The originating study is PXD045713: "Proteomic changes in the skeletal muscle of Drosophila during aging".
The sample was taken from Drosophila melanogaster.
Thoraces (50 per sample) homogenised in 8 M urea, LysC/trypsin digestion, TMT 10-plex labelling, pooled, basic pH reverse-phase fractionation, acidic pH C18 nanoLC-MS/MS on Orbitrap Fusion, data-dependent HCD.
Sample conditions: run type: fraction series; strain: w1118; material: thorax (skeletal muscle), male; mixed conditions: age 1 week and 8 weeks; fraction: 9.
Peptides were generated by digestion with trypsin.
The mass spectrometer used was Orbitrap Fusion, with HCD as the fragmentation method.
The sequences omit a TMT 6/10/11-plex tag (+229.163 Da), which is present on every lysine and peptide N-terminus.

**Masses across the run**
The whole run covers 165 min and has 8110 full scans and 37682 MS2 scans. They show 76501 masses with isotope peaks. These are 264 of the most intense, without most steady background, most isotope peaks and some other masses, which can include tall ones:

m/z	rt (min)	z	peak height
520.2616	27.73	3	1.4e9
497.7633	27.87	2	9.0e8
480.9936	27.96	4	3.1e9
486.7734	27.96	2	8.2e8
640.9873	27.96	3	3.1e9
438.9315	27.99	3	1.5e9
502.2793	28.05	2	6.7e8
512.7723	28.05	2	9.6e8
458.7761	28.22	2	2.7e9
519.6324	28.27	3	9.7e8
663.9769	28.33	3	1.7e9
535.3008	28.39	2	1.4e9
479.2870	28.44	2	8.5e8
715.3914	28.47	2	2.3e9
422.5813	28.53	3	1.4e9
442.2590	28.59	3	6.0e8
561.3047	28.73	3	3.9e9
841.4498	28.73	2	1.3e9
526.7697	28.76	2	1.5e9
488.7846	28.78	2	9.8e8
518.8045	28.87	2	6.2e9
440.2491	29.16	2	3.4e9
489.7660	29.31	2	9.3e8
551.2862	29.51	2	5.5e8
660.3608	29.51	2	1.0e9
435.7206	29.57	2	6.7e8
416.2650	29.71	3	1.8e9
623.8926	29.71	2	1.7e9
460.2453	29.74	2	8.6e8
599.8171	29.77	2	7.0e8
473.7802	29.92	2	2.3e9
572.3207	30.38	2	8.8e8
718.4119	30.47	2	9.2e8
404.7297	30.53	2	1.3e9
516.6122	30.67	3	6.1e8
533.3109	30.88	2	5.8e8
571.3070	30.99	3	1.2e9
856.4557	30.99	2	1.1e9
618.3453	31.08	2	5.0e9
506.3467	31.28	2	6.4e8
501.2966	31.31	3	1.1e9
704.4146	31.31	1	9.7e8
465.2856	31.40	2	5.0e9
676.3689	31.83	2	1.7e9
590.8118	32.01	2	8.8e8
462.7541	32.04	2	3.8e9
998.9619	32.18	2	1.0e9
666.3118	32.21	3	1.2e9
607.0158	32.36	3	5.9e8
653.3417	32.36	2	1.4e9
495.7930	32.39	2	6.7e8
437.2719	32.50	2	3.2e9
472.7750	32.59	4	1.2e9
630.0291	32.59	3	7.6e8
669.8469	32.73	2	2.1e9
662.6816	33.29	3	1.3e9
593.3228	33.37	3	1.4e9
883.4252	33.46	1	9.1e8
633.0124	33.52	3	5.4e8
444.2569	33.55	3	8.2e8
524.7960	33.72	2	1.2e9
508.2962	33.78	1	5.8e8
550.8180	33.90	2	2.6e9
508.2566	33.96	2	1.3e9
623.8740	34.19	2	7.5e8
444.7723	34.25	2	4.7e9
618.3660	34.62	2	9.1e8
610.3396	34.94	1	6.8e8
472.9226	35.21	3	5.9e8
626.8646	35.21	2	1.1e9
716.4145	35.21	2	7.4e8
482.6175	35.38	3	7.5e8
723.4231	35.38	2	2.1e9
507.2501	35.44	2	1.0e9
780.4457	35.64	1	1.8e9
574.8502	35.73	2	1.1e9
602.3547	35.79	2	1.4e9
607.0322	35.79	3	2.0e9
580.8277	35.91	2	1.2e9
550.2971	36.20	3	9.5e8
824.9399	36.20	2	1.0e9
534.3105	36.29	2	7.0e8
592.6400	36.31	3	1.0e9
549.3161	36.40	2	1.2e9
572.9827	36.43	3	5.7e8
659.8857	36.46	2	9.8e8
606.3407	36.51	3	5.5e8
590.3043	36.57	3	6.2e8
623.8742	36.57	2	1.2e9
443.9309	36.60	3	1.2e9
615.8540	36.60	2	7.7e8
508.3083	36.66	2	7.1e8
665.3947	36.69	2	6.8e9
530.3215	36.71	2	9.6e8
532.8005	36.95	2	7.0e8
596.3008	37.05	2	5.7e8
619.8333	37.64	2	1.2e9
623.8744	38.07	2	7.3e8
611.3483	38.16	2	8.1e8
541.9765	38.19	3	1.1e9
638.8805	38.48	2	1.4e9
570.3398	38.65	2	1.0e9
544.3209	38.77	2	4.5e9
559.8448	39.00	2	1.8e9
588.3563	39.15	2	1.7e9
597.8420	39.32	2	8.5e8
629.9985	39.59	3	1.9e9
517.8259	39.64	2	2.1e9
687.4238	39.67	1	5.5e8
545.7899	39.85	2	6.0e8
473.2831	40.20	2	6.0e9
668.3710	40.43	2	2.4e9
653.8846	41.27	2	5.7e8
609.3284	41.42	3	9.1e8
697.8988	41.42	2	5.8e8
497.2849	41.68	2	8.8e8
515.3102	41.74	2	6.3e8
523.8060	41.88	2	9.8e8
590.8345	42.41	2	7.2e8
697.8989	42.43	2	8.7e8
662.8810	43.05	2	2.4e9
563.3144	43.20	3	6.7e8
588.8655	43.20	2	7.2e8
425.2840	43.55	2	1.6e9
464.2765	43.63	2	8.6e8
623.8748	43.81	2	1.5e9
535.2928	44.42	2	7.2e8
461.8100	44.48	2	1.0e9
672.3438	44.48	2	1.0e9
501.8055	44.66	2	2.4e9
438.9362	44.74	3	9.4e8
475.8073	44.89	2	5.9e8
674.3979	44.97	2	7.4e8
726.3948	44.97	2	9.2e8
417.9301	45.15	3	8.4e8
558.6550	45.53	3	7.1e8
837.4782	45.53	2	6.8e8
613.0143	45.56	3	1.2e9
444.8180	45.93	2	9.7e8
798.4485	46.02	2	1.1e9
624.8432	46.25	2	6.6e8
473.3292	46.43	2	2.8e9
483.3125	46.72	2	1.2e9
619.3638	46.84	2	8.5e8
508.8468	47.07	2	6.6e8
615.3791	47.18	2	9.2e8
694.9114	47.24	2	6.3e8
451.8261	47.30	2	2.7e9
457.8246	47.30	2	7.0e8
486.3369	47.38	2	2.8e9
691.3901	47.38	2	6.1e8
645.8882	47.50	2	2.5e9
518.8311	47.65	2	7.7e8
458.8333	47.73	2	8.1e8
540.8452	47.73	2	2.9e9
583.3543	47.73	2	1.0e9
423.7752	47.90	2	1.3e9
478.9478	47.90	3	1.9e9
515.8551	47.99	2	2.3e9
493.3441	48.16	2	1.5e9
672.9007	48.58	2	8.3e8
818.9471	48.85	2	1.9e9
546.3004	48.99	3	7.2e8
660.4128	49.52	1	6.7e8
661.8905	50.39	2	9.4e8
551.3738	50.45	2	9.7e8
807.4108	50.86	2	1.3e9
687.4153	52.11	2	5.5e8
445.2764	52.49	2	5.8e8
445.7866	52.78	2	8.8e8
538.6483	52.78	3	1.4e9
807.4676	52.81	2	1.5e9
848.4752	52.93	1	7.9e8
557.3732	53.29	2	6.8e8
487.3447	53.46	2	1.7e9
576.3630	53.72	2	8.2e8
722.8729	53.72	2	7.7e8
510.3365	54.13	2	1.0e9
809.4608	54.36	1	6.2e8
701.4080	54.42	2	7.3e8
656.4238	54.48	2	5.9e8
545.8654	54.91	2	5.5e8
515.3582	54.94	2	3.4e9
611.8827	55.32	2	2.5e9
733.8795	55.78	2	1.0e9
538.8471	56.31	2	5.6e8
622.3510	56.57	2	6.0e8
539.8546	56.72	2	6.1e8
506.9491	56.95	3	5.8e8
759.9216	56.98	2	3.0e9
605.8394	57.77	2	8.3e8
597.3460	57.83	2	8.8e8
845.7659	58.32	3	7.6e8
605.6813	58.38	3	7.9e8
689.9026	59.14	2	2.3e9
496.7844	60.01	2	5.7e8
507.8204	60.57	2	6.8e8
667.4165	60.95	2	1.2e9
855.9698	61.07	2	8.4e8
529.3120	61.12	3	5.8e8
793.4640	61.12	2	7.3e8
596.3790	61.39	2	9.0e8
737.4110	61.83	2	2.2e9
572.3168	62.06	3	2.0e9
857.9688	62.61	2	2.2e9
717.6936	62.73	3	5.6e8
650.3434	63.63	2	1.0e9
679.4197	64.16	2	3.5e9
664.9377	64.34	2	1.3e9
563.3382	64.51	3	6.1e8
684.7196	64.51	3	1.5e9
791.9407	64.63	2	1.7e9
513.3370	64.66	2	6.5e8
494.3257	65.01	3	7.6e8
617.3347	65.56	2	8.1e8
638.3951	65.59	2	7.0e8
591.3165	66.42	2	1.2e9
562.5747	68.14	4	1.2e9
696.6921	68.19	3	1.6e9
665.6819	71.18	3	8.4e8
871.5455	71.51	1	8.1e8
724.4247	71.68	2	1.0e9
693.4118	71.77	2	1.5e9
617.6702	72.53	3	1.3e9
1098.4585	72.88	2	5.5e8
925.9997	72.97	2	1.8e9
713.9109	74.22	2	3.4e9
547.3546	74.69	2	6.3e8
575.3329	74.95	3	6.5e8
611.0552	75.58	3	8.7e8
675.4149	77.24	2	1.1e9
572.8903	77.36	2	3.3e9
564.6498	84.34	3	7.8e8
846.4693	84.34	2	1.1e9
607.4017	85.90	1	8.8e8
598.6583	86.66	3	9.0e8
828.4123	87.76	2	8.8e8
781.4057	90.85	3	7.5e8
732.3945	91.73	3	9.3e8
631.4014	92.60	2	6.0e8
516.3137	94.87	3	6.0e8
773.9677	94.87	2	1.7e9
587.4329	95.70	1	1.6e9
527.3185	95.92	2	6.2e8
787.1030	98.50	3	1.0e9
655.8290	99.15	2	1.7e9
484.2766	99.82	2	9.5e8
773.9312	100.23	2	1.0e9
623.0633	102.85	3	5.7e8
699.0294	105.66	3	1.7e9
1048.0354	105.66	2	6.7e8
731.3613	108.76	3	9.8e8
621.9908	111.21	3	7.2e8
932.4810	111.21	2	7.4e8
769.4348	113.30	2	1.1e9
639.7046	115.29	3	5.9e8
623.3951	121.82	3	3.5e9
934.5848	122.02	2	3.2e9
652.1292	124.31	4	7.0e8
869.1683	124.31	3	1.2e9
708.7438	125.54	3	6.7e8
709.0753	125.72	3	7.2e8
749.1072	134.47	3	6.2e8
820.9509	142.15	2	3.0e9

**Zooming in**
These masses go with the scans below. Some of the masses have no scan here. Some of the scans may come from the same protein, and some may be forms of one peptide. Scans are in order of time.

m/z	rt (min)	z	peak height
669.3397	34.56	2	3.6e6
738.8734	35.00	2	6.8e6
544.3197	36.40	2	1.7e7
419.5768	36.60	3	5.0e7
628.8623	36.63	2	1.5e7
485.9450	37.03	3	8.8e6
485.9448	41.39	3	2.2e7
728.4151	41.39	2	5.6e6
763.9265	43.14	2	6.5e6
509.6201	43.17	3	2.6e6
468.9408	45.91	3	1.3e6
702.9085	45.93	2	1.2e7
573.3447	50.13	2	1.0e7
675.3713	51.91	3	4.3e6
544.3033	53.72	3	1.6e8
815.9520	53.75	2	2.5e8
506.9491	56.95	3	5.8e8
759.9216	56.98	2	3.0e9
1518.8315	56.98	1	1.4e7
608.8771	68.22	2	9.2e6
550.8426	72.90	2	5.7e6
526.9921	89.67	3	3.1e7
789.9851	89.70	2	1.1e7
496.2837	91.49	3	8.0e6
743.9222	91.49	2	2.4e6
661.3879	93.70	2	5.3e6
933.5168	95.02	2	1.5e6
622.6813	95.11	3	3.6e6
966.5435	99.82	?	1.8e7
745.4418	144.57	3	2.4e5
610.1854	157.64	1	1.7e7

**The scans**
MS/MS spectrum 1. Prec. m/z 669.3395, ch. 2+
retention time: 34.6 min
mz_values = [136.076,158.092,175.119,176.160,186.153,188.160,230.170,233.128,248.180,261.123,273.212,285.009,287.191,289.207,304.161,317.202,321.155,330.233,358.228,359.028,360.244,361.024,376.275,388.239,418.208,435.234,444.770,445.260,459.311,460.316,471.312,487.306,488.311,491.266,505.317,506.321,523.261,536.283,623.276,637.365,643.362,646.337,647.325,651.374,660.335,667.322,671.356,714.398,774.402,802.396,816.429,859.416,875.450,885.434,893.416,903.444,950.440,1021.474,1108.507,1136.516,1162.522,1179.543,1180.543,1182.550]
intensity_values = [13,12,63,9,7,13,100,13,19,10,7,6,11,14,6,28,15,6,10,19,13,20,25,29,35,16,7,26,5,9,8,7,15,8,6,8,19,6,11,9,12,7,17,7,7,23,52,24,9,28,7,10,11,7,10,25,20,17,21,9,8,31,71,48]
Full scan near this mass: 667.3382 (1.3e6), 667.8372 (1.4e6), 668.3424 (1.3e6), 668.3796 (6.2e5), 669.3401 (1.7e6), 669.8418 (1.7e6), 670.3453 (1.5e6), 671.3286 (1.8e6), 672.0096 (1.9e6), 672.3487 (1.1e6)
Ions assigned: {"175.119": "y1", "435.234": "y3", "536.283": "y4", "667.322": "y5", "893.416": "y7", "950.440": "y8", "1021.474": "y9", "317.202": "b1", "388.239": "b2", "445.260": "b3", "671.356": "b5", "802.396": "b6", "903.444": "b7", "158.092": "y1-NH3", "321.155": "y2-NH3", "418.208": "y3-NH3", "885.434": "b7-H2O", "289.207": "a1", "360.244": "a2", "643.362": "a5", "774.402": "a6", "875.450": "a7", "660.335": "prec-H2O^2+", "233.128": "internal PY-CO", "261.123": "internal PY", "136.076": "imm. Y", "230.170": "tag ion"}
Peptide call: SAGPEMTPYR [0.99]

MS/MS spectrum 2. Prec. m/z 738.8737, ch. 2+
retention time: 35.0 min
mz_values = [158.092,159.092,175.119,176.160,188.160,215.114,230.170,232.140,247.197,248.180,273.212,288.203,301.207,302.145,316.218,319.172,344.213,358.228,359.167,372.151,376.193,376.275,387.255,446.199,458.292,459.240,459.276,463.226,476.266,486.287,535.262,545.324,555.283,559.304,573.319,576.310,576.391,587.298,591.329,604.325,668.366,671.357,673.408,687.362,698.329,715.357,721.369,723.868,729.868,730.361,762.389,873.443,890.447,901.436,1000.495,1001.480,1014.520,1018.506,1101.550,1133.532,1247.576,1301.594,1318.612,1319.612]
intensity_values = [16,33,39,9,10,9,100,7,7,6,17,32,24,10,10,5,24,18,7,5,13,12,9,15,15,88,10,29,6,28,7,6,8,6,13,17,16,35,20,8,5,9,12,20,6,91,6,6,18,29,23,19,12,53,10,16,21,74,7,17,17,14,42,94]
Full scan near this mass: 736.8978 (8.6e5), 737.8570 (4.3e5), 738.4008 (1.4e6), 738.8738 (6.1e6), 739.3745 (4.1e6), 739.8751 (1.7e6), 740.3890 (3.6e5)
Ions assigned: {"175.119": "y1", "232.140": "y2", "319.172": "y3", "376.193": "y4", "463.226": "y5", "576.310": "y6", "762.389": "y7", "890.447": "y8", "1018.506": "y9", "1133.532": "y10", "344.213": "b1", "459.240": "b2", "587.298": "b3", "715.357": "b4", "901.436": "b5", "1014.520": "b6", "1101.550": "b7", "158.092": "y1-NH3", "215.114": "y2-NH3", "302.145": "y3-NH3", "359.167": "y4-NH3", "446.199": "y5-NH3", "1000.495": "y9-H2O", "1001.480": "y9-NH3", "698.329": "b4-NH3", "316.218": "a1", "559.304": "a3", "687.362": "a4", "873.443": "a5", "729.868": "prec-H2O^2+", "730.361": "prec-NH3^2+", "372.151": "internal DQQ", "159.092": "imm. W", "230.170": "tag ion"}
Peptide call: NDQQWISGSGR [0.99]

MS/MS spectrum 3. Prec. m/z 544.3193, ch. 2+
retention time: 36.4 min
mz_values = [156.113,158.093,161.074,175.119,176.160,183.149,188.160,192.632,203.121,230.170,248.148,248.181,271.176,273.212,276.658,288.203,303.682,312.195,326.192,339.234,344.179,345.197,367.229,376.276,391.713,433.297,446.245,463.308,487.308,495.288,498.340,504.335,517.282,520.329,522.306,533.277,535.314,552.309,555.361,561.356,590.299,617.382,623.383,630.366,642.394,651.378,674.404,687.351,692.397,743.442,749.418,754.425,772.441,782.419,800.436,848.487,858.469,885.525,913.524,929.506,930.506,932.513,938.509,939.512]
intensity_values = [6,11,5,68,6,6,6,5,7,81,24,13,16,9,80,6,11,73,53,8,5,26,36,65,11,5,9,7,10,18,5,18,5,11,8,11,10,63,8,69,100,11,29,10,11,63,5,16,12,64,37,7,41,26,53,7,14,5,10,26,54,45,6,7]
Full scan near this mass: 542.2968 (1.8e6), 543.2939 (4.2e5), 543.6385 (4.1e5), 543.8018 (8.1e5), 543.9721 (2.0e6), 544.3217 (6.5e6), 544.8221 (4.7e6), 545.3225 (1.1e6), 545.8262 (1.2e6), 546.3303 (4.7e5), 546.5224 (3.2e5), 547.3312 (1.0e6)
Ions assigned: {"175.119": "y1", "288.203": "y2", "498.340": "y4", "555.361": "y5", "642.394": "y6", "743.442": "y7", "345.197": "b1", "446.245": "b2", "533.277": "b3", "590.299": "b4", "687.351": "b5", "800.436": "b6", "913.524": "b7", "158.093": "y1-NH3", "271.176": "y2-NH3", "782.419": "b6-H2O", "772.441": "a6", "885.525": "a7", "535.314": "prec-H2O^2+", "230.170": "tag ion"}
Peptide call: DTSGPILR [0.99]

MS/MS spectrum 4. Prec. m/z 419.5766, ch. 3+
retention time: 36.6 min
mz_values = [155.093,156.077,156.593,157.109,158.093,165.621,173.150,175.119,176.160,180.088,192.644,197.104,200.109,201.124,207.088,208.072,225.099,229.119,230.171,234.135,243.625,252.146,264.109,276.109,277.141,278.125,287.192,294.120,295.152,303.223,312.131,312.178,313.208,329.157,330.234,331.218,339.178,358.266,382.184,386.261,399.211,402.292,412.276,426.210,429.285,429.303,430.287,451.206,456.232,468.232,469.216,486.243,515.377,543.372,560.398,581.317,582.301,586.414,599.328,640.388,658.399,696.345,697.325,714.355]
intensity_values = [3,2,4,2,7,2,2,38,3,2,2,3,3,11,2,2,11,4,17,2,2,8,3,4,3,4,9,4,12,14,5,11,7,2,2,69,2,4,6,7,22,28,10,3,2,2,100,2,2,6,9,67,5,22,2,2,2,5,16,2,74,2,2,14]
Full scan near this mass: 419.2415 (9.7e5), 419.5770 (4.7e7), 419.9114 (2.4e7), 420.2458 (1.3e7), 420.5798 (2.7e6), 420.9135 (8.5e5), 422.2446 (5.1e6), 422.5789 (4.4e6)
Ions assigned: {"175.119": "y1", "312.178": "y2", "156.593": "y2^2+", "399.211": "y3", "200.109": "y3^2+", "486.243": "y4", "243.625": "y4^2+", "599.328": "y5", "714.355": "y6", "331.218": "b1", "430.287": "b2", "543.372": "b3", "658.399": "b4", "157.109": "y1-H2O", "158.093": "y1-NH3", "295.152": "y2-NH3", "382.184": "y3-NH3", "468.232": "y4-H2O", "469.216": "y4-NH3", "581.317": "y5-H2O", "582.301": "y5-NH3", "696.345": "y6-H2O", "697.325": "y6-NH3", "412.276": "b2-H2O", "640.388": "b4-H2O", "303.223": "a1", "402.292": "a2", "515.377": "a3", "197.104": "internal SH-CO", "201.124": "internal IS", "207.088": "internal SH-H2O", "225.099": "internal SH", "229.119": "internal ID", "294.120": "internal SSH-H2O", "312.131": "internal SSH", "230.171": "tag ion"}
Peptide call: TVIDISSHR [0.99]

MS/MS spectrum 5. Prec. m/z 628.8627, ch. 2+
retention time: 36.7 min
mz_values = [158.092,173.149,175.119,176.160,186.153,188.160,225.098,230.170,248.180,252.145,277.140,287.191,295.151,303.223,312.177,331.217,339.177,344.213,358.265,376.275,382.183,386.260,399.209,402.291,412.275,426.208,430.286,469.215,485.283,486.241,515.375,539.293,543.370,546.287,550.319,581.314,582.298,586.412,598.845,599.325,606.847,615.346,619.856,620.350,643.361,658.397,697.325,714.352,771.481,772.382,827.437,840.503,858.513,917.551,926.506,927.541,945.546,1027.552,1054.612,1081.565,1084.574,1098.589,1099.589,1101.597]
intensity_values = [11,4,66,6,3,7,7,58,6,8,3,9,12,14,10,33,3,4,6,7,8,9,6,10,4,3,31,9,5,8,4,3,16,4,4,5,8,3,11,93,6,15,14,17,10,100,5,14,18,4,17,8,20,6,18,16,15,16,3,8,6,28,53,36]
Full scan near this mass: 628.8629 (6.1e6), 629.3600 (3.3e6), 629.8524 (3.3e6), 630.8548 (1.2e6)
The same neutral mass as scan 4, in a different charge state and at about the same time. Recurring here: that scan's b3, b4, y1, y2, y3, y4, y5 and y6.
Ions assigned: {"175.119": "y1", "312.177": "y2", "399.209": "y3", "486.241": "y4", "599.325": "y5", "714.352": "y6", "827.437": "y7", "926.506": "y8", "331.217": "b1", "430.286": "b2", "543.370": "b3", "658.397": "b4", "771.481": "b5", "858.513": "b6", "945.546": "b7", "158.092": "y1-NH3", "295.151": "y2-NH3", "382.183": "y3-NH3", "469.215": "y4-NH3", "581.314": "y5-H2O", "582.298": "y5-NH3", "697.325": "y6-NH3", "412.275": "b2-H2O", "840.503": "b6-H2O", "927.541": "b7-H2O", "303.223": "a1", "402.291": "a2", "515.375": "a3", "917.551": "a7", "619.856": "prec-H2O^2+", "620.350": "prec-NH3^2+", "225.098": "internal SH", "230.170": "tag ion"}
Peptide call: TVIDISSHR [0.99]

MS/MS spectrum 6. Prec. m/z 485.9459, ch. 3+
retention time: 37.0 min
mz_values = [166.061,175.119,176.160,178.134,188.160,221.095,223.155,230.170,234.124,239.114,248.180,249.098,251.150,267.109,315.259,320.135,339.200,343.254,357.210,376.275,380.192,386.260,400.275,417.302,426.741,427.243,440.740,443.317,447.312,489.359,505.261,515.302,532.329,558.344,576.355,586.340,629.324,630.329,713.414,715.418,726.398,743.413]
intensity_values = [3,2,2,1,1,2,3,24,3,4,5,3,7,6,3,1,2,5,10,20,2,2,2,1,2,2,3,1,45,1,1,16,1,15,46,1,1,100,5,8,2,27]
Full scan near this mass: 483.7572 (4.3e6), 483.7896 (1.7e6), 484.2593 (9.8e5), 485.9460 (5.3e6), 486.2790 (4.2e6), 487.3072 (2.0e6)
Ions assigned: {"376.275": "y1", "447.312": "y2", "576.355": "y3", "713.414": "y4", "357.210": "y4^2+", "343.254": "b1", "400.275": "b2", "515.302": "b3", "630.329": "b4", "743.413": "b5", "440.740": "b6^2+", "505.261": "b7^2+", "558.344": "y3-H2O", "315.259": "a1", "715.418": "a5", "223.155": "internal LH-CO", "239.114": "internal HE-CO", "249.098": "internal HE-H2O", "251.150": "internal LH", "267.109": "internal HE", "380.192": "internal LHE", "230.170": "tag ion"}
Peptide call: LGDDLHEAK [0.99]

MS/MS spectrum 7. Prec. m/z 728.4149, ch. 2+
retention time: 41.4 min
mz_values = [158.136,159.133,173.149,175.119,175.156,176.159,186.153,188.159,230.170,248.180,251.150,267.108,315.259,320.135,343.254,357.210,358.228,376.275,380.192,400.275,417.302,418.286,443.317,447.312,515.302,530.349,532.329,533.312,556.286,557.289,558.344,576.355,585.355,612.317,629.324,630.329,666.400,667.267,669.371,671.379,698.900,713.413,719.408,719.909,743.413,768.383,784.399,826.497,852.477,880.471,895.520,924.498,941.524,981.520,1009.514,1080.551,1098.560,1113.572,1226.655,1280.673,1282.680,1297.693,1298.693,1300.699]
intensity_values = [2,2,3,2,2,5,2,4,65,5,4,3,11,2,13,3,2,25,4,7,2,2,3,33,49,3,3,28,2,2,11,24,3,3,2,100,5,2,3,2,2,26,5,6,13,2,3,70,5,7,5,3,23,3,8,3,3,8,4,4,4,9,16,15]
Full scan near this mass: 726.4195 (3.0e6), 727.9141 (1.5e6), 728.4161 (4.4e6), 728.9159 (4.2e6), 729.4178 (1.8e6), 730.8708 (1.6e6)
Same neutral mass as scan 6, at another charge, but 4 min later. The peaks in common include scan 6's b3, b4, b5, y1, y2, y3, y4 and y4^2+.
Ions assigned: {"376.275": "y1", "447.312": "y2", "576.355": "y3", "713.413": "y4", "357.210": "y4^2+", "826.497": "y5", "941.524": "y6", "1113.572": "y8", "557.289": "y8^2+", "343.254": "b1", "400.275": "b2", "515.302": "b3", "630.329": "b4", "743.413": "b5", "880.471": "b6", "1009.514": "b7", "1080.551": "b8", "558.344": "y3-H2O", "924.498": "y6-NH3", "612.317": "b4-H2O", "315.259": "a1", "852.477": "a6", "981.520": "a7", "719.408": "prec-H2O^2+", "251.150": "internal LH", "267.108": "internal HE", "380.192": "internal LHE", "230.170": "tag ion", "719.909": "prec-H2O^2+ M+1"}
Peptide call: LGDDLHEAK [0.99]

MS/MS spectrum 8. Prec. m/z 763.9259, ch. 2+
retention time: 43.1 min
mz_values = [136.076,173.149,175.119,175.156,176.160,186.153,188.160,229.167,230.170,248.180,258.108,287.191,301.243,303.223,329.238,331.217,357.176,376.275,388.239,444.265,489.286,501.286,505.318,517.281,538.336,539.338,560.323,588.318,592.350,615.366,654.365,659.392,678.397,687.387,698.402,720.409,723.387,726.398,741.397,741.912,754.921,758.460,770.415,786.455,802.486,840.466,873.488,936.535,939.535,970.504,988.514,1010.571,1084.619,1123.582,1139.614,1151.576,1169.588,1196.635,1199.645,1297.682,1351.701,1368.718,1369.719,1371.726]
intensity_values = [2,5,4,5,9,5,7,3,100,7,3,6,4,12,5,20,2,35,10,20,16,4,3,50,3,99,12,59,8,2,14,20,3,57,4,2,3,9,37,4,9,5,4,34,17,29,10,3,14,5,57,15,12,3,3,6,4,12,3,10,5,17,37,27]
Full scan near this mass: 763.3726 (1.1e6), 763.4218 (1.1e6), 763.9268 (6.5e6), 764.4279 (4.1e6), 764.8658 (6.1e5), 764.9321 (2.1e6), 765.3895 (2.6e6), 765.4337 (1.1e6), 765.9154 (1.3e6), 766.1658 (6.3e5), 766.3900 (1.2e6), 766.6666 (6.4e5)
Ions assigned: {"376.275": "y1", "539.338": "y2", "654.365": "y3", "741.397": "y4", "840.466": "y5", "939.535": "y6", "1010.571": "y7", "1139.614": "y8", "1196.635": "y9", "331.217": "b1", "388.239": "b2", "517.281": "b3", "588.318": "b4", "687.387": "b5", "786.455": "b6", "873.488": "b7", "988.514": "b8", "1151.576": "b9", "723.387": "y4-H2O", "970.504": "b8-H2O", "303.223": "a1", "489.286": "a3", "560.323": "a4", "659.392": "a5", "758.460": "a6", "1123.582": "a9", "754.921": "prec-H2O^2+", "258.108": "internal GEA", "357.176": "internal GEAV", "136.076": "imm. Y", "230.170": "tag ion"}
Peptide call: TGEAVVSDYK [0.99]
Another precursor seems to contribute: VDGPQPISEK (2+, m/z 764.44): b2 444.265, b3 501.286, y2 505.318, y3 592.350, b5 726.398, y5 802.486, b7 936.535, y8 1084.619, y9 1199.645

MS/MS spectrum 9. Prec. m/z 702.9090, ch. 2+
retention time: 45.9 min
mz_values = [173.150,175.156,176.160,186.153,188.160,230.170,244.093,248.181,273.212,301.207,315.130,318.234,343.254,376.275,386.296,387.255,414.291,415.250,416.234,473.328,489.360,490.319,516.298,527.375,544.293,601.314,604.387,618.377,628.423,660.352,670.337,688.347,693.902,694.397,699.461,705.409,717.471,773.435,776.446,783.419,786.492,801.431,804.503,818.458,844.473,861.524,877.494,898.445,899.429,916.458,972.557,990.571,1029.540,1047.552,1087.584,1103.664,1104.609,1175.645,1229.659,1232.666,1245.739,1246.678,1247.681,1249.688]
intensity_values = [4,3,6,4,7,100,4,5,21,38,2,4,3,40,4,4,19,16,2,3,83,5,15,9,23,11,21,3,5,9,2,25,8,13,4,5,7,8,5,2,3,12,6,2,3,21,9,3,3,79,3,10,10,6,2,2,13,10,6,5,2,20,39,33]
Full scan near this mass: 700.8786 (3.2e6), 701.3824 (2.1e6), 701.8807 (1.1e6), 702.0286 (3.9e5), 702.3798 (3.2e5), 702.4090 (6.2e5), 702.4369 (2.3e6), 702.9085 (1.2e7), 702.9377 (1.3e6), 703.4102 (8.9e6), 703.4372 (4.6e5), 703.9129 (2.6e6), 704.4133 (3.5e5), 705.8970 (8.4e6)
Ions assigned: {"376.275": "y1", "489.360": "y2", "604.387": "y3", "717.471": "y4", "804.503": "y5", "861.524": "y6", "990.571": "y7", "1104.609": "y8", "301.207": "b1", "415.250": "b2", "544.293": "b3", "601.314": "b4", "688.347": "b5", "801.431": "b6", "916.458": "b7", "1029.540": "b8", "699.461": "y4-H2O", "786.492": "y5-H2O", "972.557": "y7-H2O", "1087.584": "y8-NH3", "670.337": "b5-H2O", "783.419": "b6-H2O", "898.445": "b7-H2O", "899.429": "b7-NH3", "273.212": "a1", "387.255": "a2", "516.298": "a3", "660.352": "a5", "773.435": "a6", "693.902": "prec-H2O^2+", "694.397": "prec-NH3^2+", "244.093": "internal NE", "230.170": "tag ion"}
Peptide call: ANEGSIDLK [0.99]

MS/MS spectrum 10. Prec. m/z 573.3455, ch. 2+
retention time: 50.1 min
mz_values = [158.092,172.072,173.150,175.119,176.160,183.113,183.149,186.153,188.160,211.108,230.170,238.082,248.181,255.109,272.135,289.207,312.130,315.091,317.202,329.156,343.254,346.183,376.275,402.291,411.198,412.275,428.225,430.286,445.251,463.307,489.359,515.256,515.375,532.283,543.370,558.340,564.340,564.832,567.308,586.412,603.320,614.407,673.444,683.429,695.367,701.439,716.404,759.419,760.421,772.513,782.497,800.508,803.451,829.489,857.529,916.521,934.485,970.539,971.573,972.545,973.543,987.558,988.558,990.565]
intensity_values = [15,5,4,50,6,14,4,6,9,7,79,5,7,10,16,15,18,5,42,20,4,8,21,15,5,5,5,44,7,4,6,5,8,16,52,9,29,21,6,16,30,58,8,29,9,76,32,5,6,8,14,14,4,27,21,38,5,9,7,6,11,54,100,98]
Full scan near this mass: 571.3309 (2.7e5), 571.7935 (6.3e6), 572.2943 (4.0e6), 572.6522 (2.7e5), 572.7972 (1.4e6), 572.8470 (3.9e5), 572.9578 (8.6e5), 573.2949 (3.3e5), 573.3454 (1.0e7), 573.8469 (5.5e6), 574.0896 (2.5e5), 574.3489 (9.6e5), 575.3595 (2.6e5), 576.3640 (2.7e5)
Ions assigned: {"175.119": "y1", "346.183": "y3", "445.251": "y4", "532.283": "y5", "603.320": "y6", "716.404": "y7", "829.489": "y8", "317.202": "b1", "430.286": "b2", "543.370": "b3", "614.407": "b4", "701.439": "b5", "800.508": "b6", "857.529": "b7", "971.573": "b8", "158.092": "y1-NH3", "272.135": "y2-NH3", "329.156": "y3-NH3", "428.225": "y4-NH3", "515.256": "y5-NH3", "412.275": "b2-H2O", "683.429": "b5-H2O", "782.497": "b6-H2O", "289.207": "a1", "402.291": "a2", "515.375": "a3", "586.412": "a4", "673.444": "a5", "772.513": "a6", "564.340": "prec-H2O^2+", "564.832": "prec-NH3^2+", "172.072": "internal GN", "230.170": "tag ion"}
Peptide call: SLLASVGNR [0.99]

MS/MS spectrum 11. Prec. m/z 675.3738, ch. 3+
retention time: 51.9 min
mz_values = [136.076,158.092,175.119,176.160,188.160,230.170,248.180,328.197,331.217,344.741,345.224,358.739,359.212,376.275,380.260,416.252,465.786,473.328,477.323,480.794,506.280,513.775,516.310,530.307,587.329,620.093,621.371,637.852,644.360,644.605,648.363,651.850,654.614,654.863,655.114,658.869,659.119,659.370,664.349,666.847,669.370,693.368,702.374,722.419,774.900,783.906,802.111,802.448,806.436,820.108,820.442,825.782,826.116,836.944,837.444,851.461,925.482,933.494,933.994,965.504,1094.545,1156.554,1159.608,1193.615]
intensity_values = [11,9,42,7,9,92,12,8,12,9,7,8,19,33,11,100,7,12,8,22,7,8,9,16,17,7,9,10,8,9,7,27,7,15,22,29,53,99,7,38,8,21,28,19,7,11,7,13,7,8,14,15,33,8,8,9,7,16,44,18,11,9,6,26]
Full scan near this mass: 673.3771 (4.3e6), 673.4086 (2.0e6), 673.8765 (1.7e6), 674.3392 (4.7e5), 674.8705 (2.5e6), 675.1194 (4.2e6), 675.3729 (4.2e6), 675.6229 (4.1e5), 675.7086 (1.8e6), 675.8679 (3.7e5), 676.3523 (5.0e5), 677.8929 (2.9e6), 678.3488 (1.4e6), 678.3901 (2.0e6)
Ions assigned: {"175.119": "y1", "345.224": "y3", "621.371": "y5", "722.419": "y6", "851.461": "y7", "965.504": "y8", "1094.545": "y9", "1193.615": "y10", "358.739": "b2^2+", "416.252": "b3^2+", "465.786": "b4^2+", "530.307": "b5^2+", "587.329": "b6^2+", "651.850": "b7^2+", "702.374": "b8^2+", "783.906": "b9^2+", "158.092": "y1-NH3", "328.197": "y3-NH3", "693.368": "b8-H2O^2+", "774.900": "b9-H2O^2+", "669.370": "prec-H2O^3+", "136.076": "imm. Y", "230.170": "tag ion"}
Peptide call: KEDVENETYLGIR [0.99]

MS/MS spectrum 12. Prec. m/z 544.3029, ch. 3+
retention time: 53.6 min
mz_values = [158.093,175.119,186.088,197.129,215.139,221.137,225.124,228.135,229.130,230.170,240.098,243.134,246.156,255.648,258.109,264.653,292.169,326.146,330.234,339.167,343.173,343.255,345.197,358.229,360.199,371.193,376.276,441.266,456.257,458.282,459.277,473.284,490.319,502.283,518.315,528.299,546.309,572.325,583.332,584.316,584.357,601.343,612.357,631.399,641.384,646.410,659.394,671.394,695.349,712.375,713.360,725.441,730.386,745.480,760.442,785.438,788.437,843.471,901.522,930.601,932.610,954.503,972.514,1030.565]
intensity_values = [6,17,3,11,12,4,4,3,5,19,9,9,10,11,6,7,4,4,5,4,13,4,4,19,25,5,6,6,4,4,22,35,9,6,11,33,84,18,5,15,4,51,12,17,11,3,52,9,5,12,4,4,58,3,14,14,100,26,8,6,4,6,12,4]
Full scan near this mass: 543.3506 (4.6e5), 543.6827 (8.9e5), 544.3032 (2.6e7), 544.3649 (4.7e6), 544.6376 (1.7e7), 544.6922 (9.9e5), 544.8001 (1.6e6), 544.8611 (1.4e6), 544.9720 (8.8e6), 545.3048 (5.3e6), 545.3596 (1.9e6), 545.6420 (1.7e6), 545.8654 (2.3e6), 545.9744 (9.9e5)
Ions assigned: {"175.119": "y1", "246.156": "y2", "360.199": "y3", "473.284": "y4", "601.343": "y5", "730.386": "y6", "843.471": "y7", "972.514": "y8", "358.229": "b1", "459.277": "b2", "546.309": "b3", "659.394": "b4", "788.437": "b5", "901.522": "b6", "1030.565": "b7", "158.093": "y1-NH3", "229.130": "y2-NH3", "343.173": "y3-NH3", "456.257": "y4-NH3", "584.316": "y5-NH3", "712.375": "y6-H2O", "713.360": "y6-NH3", "954.503": "y8-H2O", "441.266": "b2-H2O", "528.299": "b3-H2O", "641.384": "b4-H2O", "330.234": "a1", "518.315": "a3", "631.399": "a4", "760.442": "a5", "186.088": "internal NA", "215.139": "internal IE-CO", "225.124": "internal IE-H2O", "228.135": "internal LN", "240.098": "internal EQ-H2O", "243.134": "internal IE", "258.109": "internal EQ", "371.193": "internal IEQ", "230.170": "tag ion"}
Peptide call: QTSIEIEQLNAR [0.99]

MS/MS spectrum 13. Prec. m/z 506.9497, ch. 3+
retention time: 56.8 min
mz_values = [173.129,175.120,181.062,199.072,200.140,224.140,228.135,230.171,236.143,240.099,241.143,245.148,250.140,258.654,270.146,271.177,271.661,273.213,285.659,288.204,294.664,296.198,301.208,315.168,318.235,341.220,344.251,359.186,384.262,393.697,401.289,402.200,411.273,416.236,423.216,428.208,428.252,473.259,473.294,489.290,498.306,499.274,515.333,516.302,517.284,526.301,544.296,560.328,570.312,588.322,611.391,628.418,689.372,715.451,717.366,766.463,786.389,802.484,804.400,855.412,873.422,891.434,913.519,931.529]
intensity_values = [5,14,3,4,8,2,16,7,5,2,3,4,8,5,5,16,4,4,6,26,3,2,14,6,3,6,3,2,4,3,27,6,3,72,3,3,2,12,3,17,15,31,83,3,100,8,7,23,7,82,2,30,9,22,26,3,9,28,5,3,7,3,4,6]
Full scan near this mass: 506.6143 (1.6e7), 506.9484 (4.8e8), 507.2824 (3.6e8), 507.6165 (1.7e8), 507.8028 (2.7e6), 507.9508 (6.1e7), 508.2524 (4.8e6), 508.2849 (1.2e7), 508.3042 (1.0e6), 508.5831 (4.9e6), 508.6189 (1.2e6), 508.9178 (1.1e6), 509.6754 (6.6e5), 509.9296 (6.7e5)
Ions assigned: {"175.120": "y1", "288.204": "y2", "401.289": "y3", "515.333": "y4", "628.418": "y5", "715.451": "y6", "802.484": "y7", "931.529": "y8", "301.208": "b1", "416.236": "b2", "517.284": "b3", "588.322": "b4", "717.366": "b5", "804.400": "b6", "891.434": "b7", "271.177": "y2-NH3", "384.262": "y3-NH3", "498.306": "y4-NH3", "611.391": "y5-NH3", "913.519": "y8-H2O", "499.274": "b3-H2O", "570.312": "b4-H2O", "786.389": "b6-H2O", "873.422": "b7-H2O", "273.213": "a1", "489.290": "a3", "560.328": "a4", "689.372": "a5", "200.140": "internal LN-CO", "228.135": "internal LN", "315.168": "internal SLN", "341.220": "internal LNI", "402.200": "internal SSLN", "428.252": "internal SLNI", "230.171": "tag ion"}
Peptide call: ADTAESSLNIIR [0.99]

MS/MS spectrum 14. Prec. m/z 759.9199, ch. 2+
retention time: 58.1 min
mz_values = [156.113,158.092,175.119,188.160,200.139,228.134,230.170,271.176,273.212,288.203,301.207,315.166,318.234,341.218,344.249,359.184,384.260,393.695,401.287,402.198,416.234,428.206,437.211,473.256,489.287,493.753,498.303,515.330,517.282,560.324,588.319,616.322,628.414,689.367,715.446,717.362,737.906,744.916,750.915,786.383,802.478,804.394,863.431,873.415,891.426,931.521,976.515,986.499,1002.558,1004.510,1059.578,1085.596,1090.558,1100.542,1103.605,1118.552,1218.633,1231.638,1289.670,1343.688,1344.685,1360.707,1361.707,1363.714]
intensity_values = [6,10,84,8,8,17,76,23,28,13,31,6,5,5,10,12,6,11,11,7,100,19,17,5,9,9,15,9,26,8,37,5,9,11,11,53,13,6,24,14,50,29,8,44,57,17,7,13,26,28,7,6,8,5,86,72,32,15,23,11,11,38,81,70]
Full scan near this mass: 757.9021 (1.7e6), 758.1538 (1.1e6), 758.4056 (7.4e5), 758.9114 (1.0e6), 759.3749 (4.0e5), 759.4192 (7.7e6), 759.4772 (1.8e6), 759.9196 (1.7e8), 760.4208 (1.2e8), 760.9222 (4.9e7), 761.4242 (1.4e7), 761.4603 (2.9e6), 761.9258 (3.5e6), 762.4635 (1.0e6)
The same neutral mass as scan 13, in a different charge state. Recurring here: scan 13's y1, y2, y3, y4, y5, y6, y7 and y8.
Ions assigned: {"175.119": "y1", "288.203": "y2", "401.287": "y3", "515.330": "y4", "628.414": "y5", "715.446": "y6", "802.478": "y7", "931.521": "y8", "1002.558": "y9", "1103.605": "y10", "1218.633": "y11", "301.207": "b1", "416.234": "b2", "517.282": "b3", "588.319": "b4", "717.362": "b5", "804.394": "b6", "891.426": "b7", "1004.510": "b8", "1118.552": "b9", "1231.638": "b10", "158.092": "y1-NH3", "271.176": "y2-NH3", "384.260": "y3-NH3", "498.303": "y4-NH3", "1085.596": "y10-H2O", "786.383": "b6-H2O", "873.415": "b7-H2O", "986.499": "b8-H2O", "1100.542": "b9-H2O", "273.212": "a1", "489.287": "a3", "560.324": "a4", "689.367": "a5", "863.431": "a7", "976.515": "a8", "1090.558": "a9", "750.915": "prec-H2O^2+", "200.139": "internal LN-CO", "228.134": "internal LN", "315.166": "internal SLN", "341.218": "internal LNI", "402.198": "internal SSLN", "230.170": "tag ion"}
Peptide call: ADTAESSLNIIR [0.99]

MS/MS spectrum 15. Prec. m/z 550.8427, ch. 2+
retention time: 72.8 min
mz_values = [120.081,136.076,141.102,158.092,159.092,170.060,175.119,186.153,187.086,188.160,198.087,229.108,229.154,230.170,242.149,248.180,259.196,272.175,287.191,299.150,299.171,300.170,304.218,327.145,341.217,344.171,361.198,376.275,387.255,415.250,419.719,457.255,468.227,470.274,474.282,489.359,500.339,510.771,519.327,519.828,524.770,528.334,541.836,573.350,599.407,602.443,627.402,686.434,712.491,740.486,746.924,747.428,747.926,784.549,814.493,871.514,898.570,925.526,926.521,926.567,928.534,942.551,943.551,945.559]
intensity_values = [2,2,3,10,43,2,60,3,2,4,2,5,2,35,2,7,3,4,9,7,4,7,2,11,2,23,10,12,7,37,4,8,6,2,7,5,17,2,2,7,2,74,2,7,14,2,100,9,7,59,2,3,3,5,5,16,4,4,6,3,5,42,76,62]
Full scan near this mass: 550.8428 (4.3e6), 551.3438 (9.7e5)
Ions assigned: {"175.119": "y1", "361.198": "y2", "474.282": "y3", "573.350": "y4", "686.434": "y5", "814.493": "y6", "287.191": "b1", "415.250": "b2", "528.334": "b3", "627.402": "b4", "740.486": "b5", "926.567": "b6", "158.092": "y1-NH3", "344.171": "y2-NH3", "457.255": "y3-NH3", "259.196": "a1", "387.255": "a2", "500.339": "a3", "599.407": "a4", "712.491": "a5", "898.570": "a6", "541.836": "prec-H2O^2+", "242.149": "internal QL", "272.175": "internal LW-CO", "300.170": "internal LW", "341.217": "internal QLV", "159.092": "imm. W", "230.170": "tag ion"}
Peptide call: GQLVLWR [0.99]

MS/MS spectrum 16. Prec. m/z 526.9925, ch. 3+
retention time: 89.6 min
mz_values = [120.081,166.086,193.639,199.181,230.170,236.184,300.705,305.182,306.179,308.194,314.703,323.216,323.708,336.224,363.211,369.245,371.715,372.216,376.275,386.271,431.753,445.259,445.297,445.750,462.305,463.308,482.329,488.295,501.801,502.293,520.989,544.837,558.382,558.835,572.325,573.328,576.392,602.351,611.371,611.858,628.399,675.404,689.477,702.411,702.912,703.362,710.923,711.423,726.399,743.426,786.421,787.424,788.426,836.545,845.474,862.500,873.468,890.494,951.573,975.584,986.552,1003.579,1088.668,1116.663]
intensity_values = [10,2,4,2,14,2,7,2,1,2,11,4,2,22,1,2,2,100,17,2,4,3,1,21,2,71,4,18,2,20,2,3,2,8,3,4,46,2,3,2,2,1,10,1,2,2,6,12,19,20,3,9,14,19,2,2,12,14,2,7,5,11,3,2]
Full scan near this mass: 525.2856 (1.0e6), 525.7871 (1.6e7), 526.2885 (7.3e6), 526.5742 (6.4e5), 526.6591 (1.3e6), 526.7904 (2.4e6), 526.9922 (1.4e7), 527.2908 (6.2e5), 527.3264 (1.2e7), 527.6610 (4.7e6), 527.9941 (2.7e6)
Ions assigned: {"376.275": "y1", "463.308": "y2", "576.392": "y3", "689.477": "y4", "836.545": "y5", "951.573": "y6", "386.271": "b1", "193.639": "b1^2+", "628.399": "b3", "314.703": "b3^2+", "743.426": "b4", "372.216": "b4^2+", "890.494": "b5", "445.750": "b5^2+", "1003.579": "b6", "502.293": "b6^2+", "1116.663": "b7", "558.835": "b7^2+", "602.351": "b8^2+", "445.297": "y2-H2O", "558.382": "y3-H2O", "482.329": "b2-NH3", "611.371": "b3-NH3", "726.399": "b4-NH3", "363.211": "b4-H2O^2+", "873.468": "b5-NH3", "986.552": "b6-NH3", "862.500": "a5", "975.584": "a6", "1088.668": "a7", "520.989": "prec-H2O^3+", "120.081": "imm. F", "230.170": "tag ion"}
Peptide call: RLEDFLLSK [0.90]

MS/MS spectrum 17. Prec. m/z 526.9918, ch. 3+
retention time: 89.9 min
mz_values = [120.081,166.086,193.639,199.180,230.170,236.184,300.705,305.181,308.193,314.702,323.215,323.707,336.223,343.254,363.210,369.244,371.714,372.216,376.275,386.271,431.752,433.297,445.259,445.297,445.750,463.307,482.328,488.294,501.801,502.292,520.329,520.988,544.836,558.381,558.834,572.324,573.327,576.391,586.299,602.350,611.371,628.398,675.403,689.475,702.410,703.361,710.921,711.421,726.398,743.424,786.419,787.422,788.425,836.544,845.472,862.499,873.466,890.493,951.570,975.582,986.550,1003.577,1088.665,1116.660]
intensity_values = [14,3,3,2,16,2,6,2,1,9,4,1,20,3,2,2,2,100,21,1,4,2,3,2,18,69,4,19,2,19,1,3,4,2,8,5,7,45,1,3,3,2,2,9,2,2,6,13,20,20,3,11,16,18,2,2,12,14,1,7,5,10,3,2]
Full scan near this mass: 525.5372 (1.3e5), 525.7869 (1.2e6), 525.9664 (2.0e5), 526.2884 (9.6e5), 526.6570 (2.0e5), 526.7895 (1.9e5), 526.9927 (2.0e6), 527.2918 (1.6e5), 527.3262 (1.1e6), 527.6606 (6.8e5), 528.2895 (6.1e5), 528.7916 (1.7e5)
Same precursor as scan 16 and at about the same time. Recurring here: that scan's b7^2+, b8^2+, y1, y2, y3, y4, y5 and y6.
Ions assigned: {"376.275": "y1", "463.307": "y2", "576.391": "y3", "689.475": "y4", "836.544": "y5", "951.570": "y6", "386.271": "b1", "193.639": "b1^2+", "628.398": "b3", "314.702": "b3^2+", "743.424": "b4", "372.216": "b4^2+", "890.493": "b5", "445.750": "b5^2+", "1003.577": "b6", "502.292": "b6^2+", "1116.660": "b7", "558.834": "b7^2+", "602.350": "b8^2+", "445.297": "y2-H2O", "558.381": "y3-H2O", "482.328": "b2-NH3", "611.371": "b3-NH3", "726.398": "b4-NH3", "363.210": "b4-H2O^2+", "873.466": "b5-NH3", "986.550": "b6-NH3", "862.499": "a5", "975.582": "a6", "1088.665": "a7", "520.988": "prec-H2O^3+", "120.081": "imm. F", "230.170": "tag ion"}
Peptide call: RLEDFLLSK [0.90]

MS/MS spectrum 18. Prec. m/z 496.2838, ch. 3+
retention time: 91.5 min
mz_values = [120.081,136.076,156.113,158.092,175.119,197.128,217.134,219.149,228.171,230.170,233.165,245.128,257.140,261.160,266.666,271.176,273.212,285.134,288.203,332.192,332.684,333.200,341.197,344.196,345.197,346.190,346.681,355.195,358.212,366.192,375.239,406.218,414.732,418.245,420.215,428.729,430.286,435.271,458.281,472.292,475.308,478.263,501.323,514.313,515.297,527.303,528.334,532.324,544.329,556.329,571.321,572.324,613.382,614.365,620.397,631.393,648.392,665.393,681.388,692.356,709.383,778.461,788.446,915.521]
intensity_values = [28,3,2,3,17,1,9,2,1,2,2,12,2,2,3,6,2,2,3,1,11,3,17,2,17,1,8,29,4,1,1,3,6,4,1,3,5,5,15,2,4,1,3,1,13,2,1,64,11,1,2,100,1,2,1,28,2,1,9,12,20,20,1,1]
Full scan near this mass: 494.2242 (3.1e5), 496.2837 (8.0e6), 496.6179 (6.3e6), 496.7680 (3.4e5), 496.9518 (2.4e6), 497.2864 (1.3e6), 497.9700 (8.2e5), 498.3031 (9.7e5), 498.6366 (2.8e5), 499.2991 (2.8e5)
Ions assigned: {"175.119": "y1", "288.203": "y2", "435.271": "y3", "532.324": "y4", "266.666": "y4^2+", "631.393": "y5", "778.461": "y6", "915.521": "y7", "345.197": "b1", "458.281": "b2", "572.324": "b3", "709.383": "b4", "355.195": "b4^2+", "428.729": "b5^2+", "478.263": "b6^2+", "158.092": "y1-NH3", "271.176": "y2-NH3", "418.245": "y3-NH3", "514.313": "y4-H2O", "515.297": "y4-NH3", "614.365": "y5-NH3", "692.356": "b4-NH3", "346.190": "b4-H2O^2+", "346.681": "b4-NH3^2+", "420.215": "b5-NH3^2+", "430.286": "a2", "544.329": "a3", "681.388": "a4", "197.128": "internal VP", "217.134": "internal PF-CO", "233.165": "internal FL-CO", "245.128": "internal PF", "257.140": "internal HF-CO", "261.160": "internal FL", "285.134": "internal HF", "344.196": "internal FVP", "358.212": "internal PFL", "120.081": "imm. F", "230.170": "tag ion"}
Peptide call: DINHFVPFLR [0.99]

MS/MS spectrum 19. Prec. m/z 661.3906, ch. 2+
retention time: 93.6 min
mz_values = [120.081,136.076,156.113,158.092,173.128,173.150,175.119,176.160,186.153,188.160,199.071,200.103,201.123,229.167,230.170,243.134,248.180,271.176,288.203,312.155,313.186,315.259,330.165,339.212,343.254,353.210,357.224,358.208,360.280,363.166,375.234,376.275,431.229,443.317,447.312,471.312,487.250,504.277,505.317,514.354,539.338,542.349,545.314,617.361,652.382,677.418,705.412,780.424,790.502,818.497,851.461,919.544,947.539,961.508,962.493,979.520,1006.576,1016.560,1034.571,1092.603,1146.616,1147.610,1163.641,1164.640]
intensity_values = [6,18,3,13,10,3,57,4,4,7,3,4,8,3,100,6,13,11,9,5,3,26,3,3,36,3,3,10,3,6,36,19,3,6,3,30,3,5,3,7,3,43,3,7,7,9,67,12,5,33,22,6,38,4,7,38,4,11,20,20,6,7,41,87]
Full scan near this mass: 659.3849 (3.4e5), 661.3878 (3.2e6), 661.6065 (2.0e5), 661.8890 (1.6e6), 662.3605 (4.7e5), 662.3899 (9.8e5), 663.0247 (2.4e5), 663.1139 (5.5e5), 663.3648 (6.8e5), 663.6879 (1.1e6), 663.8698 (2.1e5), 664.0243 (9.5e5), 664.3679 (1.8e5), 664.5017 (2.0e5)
Ions assigned: {"175.119": "y1", "288.203": "y2", "375.234": "y3", "504.277": "y4", "617.361": "y5", "780.424": "y6", "851.461": "y7", "979.520": "y8", "343.254": "b1", "471.312": "b2", "542.349": "b3", "705.412": "b4", "818.497": "b5", "947.539": "b6", "1034.571": "b7", "158.092": "y1-NH3", "271.176": "y2-NH3", "357.224": "y3-H2O", "358.208": "y3-NH3", "487.250": "y4-NH3", "961.508": "y8-H2O", "962.493": "y8-NH3", "1016.560": "b7-H2O", "315.259": "a1", "443.317": "a2", "514.354": "a3", "677.418": "a4", "790.502": "a5", "919.544": "a6", "1006.576": "a7", "652.382": "prec-H2O^2+", "173.128": "internal SL-CO", "200.103": "internal QA", "201.123": "internal SL", "243.134": "internal LE", "312.155": "internal LES-H2O", "330.165": "internal LES", "363.166": "internal QAY", "136.076": "imm. Y", "230.170": "tag ion"}
Peptide call: LQAYLESLR [0.99]

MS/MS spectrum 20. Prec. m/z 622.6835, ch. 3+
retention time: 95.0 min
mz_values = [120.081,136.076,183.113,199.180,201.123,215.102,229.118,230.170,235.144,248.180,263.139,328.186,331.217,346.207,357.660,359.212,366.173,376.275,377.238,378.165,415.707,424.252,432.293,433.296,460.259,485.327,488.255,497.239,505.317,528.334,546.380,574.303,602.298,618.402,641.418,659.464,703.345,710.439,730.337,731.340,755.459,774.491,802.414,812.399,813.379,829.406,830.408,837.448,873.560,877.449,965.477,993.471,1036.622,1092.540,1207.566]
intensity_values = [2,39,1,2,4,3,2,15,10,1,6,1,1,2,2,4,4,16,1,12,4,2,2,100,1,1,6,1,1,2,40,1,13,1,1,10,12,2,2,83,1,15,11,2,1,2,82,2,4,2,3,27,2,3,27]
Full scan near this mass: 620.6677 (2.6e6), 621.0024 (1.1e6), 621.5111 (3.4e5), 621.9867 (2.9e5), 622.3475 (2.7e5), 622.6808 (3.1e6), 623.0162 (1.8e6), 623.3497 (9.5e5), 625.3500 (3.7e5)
Ions assigned: {"376.275": "y1", "433.296": "y2", "546.380": "y3", "659.464": "y4", "774.491": "y5", "873.560": "y6", "1036.622": "y7", "359.212": "b1", "488.255": "b2", "602.298": "b3", "731.340": "b4", "830.408": "b5", "993.471": "b6", "1092.540": "b7", "1207.566": "b8", "812.399": "b5-H2O", "813.379": "b5-NH3", "331.217": "a1", "460.259": "a2", "574.303": "a3", "703.345": "a4", "802.414": "a5", "965.477": "a6", "201.123": "internal EV-CO", "215.102": "internal VD", "229.118": "internal EV", "235.144": "internal VY-CO", "263.139": "internal VY", "328.186": "internal VDL", "378.165": "internal YVD", "136.076": "imm. Y", "230.170": "tag ion"}
Peptide call: EENEVYVDLLGK [0.90]

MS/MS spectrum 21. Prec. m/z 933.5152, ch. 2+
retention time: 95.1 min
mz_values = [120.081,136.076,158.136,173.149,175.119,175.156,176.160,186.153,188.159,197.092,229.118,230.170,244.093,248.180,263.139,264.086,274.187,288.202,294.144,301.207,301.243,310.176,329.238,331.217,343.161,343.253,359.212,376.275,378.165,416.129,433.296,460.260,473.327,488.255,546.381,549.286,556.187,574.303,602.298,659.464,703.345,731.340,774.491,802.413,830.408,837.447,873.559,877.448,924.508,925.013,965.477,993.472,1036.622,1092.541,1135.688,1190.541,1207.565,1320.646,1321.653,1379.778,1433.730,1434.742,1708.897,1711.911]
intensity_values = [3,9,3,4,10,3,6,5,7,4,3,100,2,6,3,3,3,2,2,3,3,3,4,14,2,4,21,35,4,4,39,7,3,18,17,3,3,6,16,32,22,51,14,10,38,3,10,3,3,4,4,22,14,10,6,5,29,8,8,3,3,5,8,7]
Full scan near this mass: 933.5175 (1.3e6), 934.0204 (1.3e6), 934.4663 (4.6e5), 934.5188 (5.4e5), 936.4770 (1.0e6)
Same neutral mass as scan 20, at another charge and at about the same time. Recurring here: that scan's b8, y1, y2, y3, y4, y5, y6 and y7.
Ions assigned: {"376.275": "y1", "433.296": "y2", "546.381": "y3", "659.464": "y4", "774.491": "y5", "873.559": "y6", "1036.622": "y7", "1135.688": "y8", "359.212": "b1", "488.255": "b2", "602.298": "b3", "731.340": "b4", "830.408": "b5", "993.472": "b6", "1092.541": "b7", "1207.565": "b8", "1320.646": "b9", "1433.730": "b10", "1190.541": "b8-NH3", "331.217": "a1", "460.260": "a2", "574.303": "a3", "703.345": "a4", "802.413": "a5", "965.477": "a6", "924.508": "prec-H2O^2+", "229.118": "internal EV", "244.093": "internal EN", "263.139": "internal VY", "343.161": "internal NEV", "378.165": "internal YVD", "136.076": "imm. Y", "230.170": "tag ion", "925.013": "prec-H2O^2+ M+1", "1321.653": "b9 M+1", "1434.742": "b10 M+1"}
Peptide call: EENEVYVDLLGK [0.99]

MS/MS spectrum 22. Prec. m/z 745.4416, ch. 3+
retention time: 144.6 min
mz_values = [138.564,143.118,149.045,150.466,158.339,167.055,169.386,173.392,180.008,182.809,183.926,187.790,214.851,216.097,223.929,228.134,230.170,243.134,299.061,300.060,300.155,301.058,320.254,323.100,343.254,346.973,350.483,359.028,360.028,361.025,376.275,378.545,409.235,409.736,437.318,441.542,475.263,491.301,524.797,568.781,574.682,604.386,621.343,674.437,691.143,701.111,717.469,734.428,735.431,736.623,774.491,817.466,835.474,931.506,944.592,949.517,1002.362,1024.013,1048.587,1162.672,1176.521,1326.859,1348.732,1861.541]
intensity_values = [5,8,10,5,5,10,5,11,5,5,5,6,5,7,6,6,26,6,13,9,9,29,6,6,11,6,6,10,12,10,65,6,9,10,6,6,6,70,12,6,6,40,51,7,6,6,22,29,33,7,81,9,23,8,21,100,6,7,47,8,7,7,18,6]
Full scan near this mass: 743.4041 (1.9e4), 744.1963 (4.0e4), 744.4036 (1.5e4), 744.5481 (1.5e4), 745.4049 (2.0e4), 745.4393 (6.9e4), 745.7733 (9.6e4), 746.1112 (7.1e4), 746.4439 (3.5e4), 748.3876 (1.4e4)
Ions assigned: {"376.275": "y1", "491.301": "y2", "604.386": "y3", "717.469": "y4", "774.491": "y5", "944.592": "y7", "343.254": "b1", "621.343": "b3", "734.428": "b4", "835.474": "b5", "949.517": "b6", "1048.587": "b7", "817.466": "b5-H2O", "931.506": "b6-H2O", "216.097": "internal TN", "228.134": "internal GIG", "243.134": "internal LE", "300.155": "internal LEG", "230.170": "tag ion"}
Peptide call: IYDITNVLEGIGLIDK [0.99]

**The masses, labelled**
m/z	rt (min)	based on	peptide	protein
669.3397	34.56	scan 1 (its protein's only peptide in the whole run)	SAGPEMTPYR	Uncharacterized protein, isoform A (Q9VZI4) (rests on one peptide)
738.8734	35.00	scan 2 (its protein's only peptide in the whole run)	NDQQWISGSGR	SD08037p (Q960C1) (rests on one peptide)
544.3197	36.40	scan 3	DTSGPILR	cin
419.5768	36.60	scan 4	TVIDISSHR	Prm
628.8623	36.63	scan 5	TVIDISSHR	Prm
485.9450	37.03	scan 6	LGDDLHEAK	Prm
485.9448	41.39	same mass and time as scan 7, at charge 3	LGDDLHEAK	Prm
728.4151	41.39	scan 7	LGDDLHEAK	Prm
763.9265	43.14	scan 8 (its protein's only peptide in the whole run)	TGEAVVSDYK	spartin (rests on one peptide)
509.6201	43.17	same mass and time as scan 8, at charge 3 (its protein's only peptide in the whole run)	TGEAVVSDYK	spartin (rests on one peptide)
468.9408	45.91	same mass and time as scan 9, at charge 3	ANEGSIDLK	E2f2
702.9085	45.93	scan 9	ANEGSIDLK	E2f2
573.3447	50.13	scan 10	SLLASVGNR	cin
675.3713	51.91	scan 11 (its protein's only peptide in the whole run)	KEDVENETYLGIR	Splicing factor YJU2 (Q7JVH0) (rests on one peptide)
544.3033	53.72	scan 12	QTSIEIEQLNAR	Prm
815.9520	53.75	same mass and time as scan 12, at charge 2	QTSIEIEQLNAR	Prm
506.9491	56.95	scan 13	ADTAESSLNIIR	Prm
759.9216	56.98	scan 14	ADTAESSLNIIR	Prm
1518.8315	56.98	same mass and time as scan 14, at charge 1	ADTAESSLNIIR	Prm
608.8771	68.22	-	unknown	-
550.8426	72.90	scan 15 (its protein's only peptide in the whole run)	GQLVLWR	Tango5 (rests on one peptide)
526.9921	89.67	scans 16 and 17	RLEDFLLSK	-
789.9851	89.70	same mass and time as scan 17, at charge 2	RLEDFLLSK	-
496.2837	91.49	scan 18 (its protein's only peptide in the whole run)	DINHFVPFLR	mTTF (rests on one peptide)
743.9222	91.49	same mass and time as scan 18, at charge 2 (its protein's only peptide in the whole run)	DINHFVPFLR	mTTF (rests on one peptide)
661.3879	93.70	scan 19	LQAYLESLR	mRF1
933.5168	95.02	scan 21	EENEVYVDLLGK	mRF1
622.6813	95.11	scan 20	EENEVYVDLLGK	mRF1
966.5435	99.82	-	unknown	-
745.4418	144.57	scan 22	IYDITNVLEGIGLIDK	E2f2
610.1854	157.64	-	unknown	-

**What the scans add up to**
- Scans 3 and 10: 2 peptides of Molybdenum cofactor synthesis protein cinnamon (cin, P39205). These scans cover residues 22-29 and 349-357 of its 601 residues.
- Scans 4, 5, 6, 7, 12, 13 and 14: 4 peptides of Paramyosin, long form (Prm, P35415). These scans cover residues 198-206, 434-442, 518-529 and 840-851 of its 879 residues.
- Scans 9 and 22: 2 peptides of Transcription factor E2F2 (E2f2, O77051). These scans cover residues 91-99 and 112-127 of its 370 residues.
- Scans 19, 20 and 21: 2 peptides of LD18447p (mRF1, Q9VK20). These scans cover residues 31-39 and 99-110 of its 392 residues.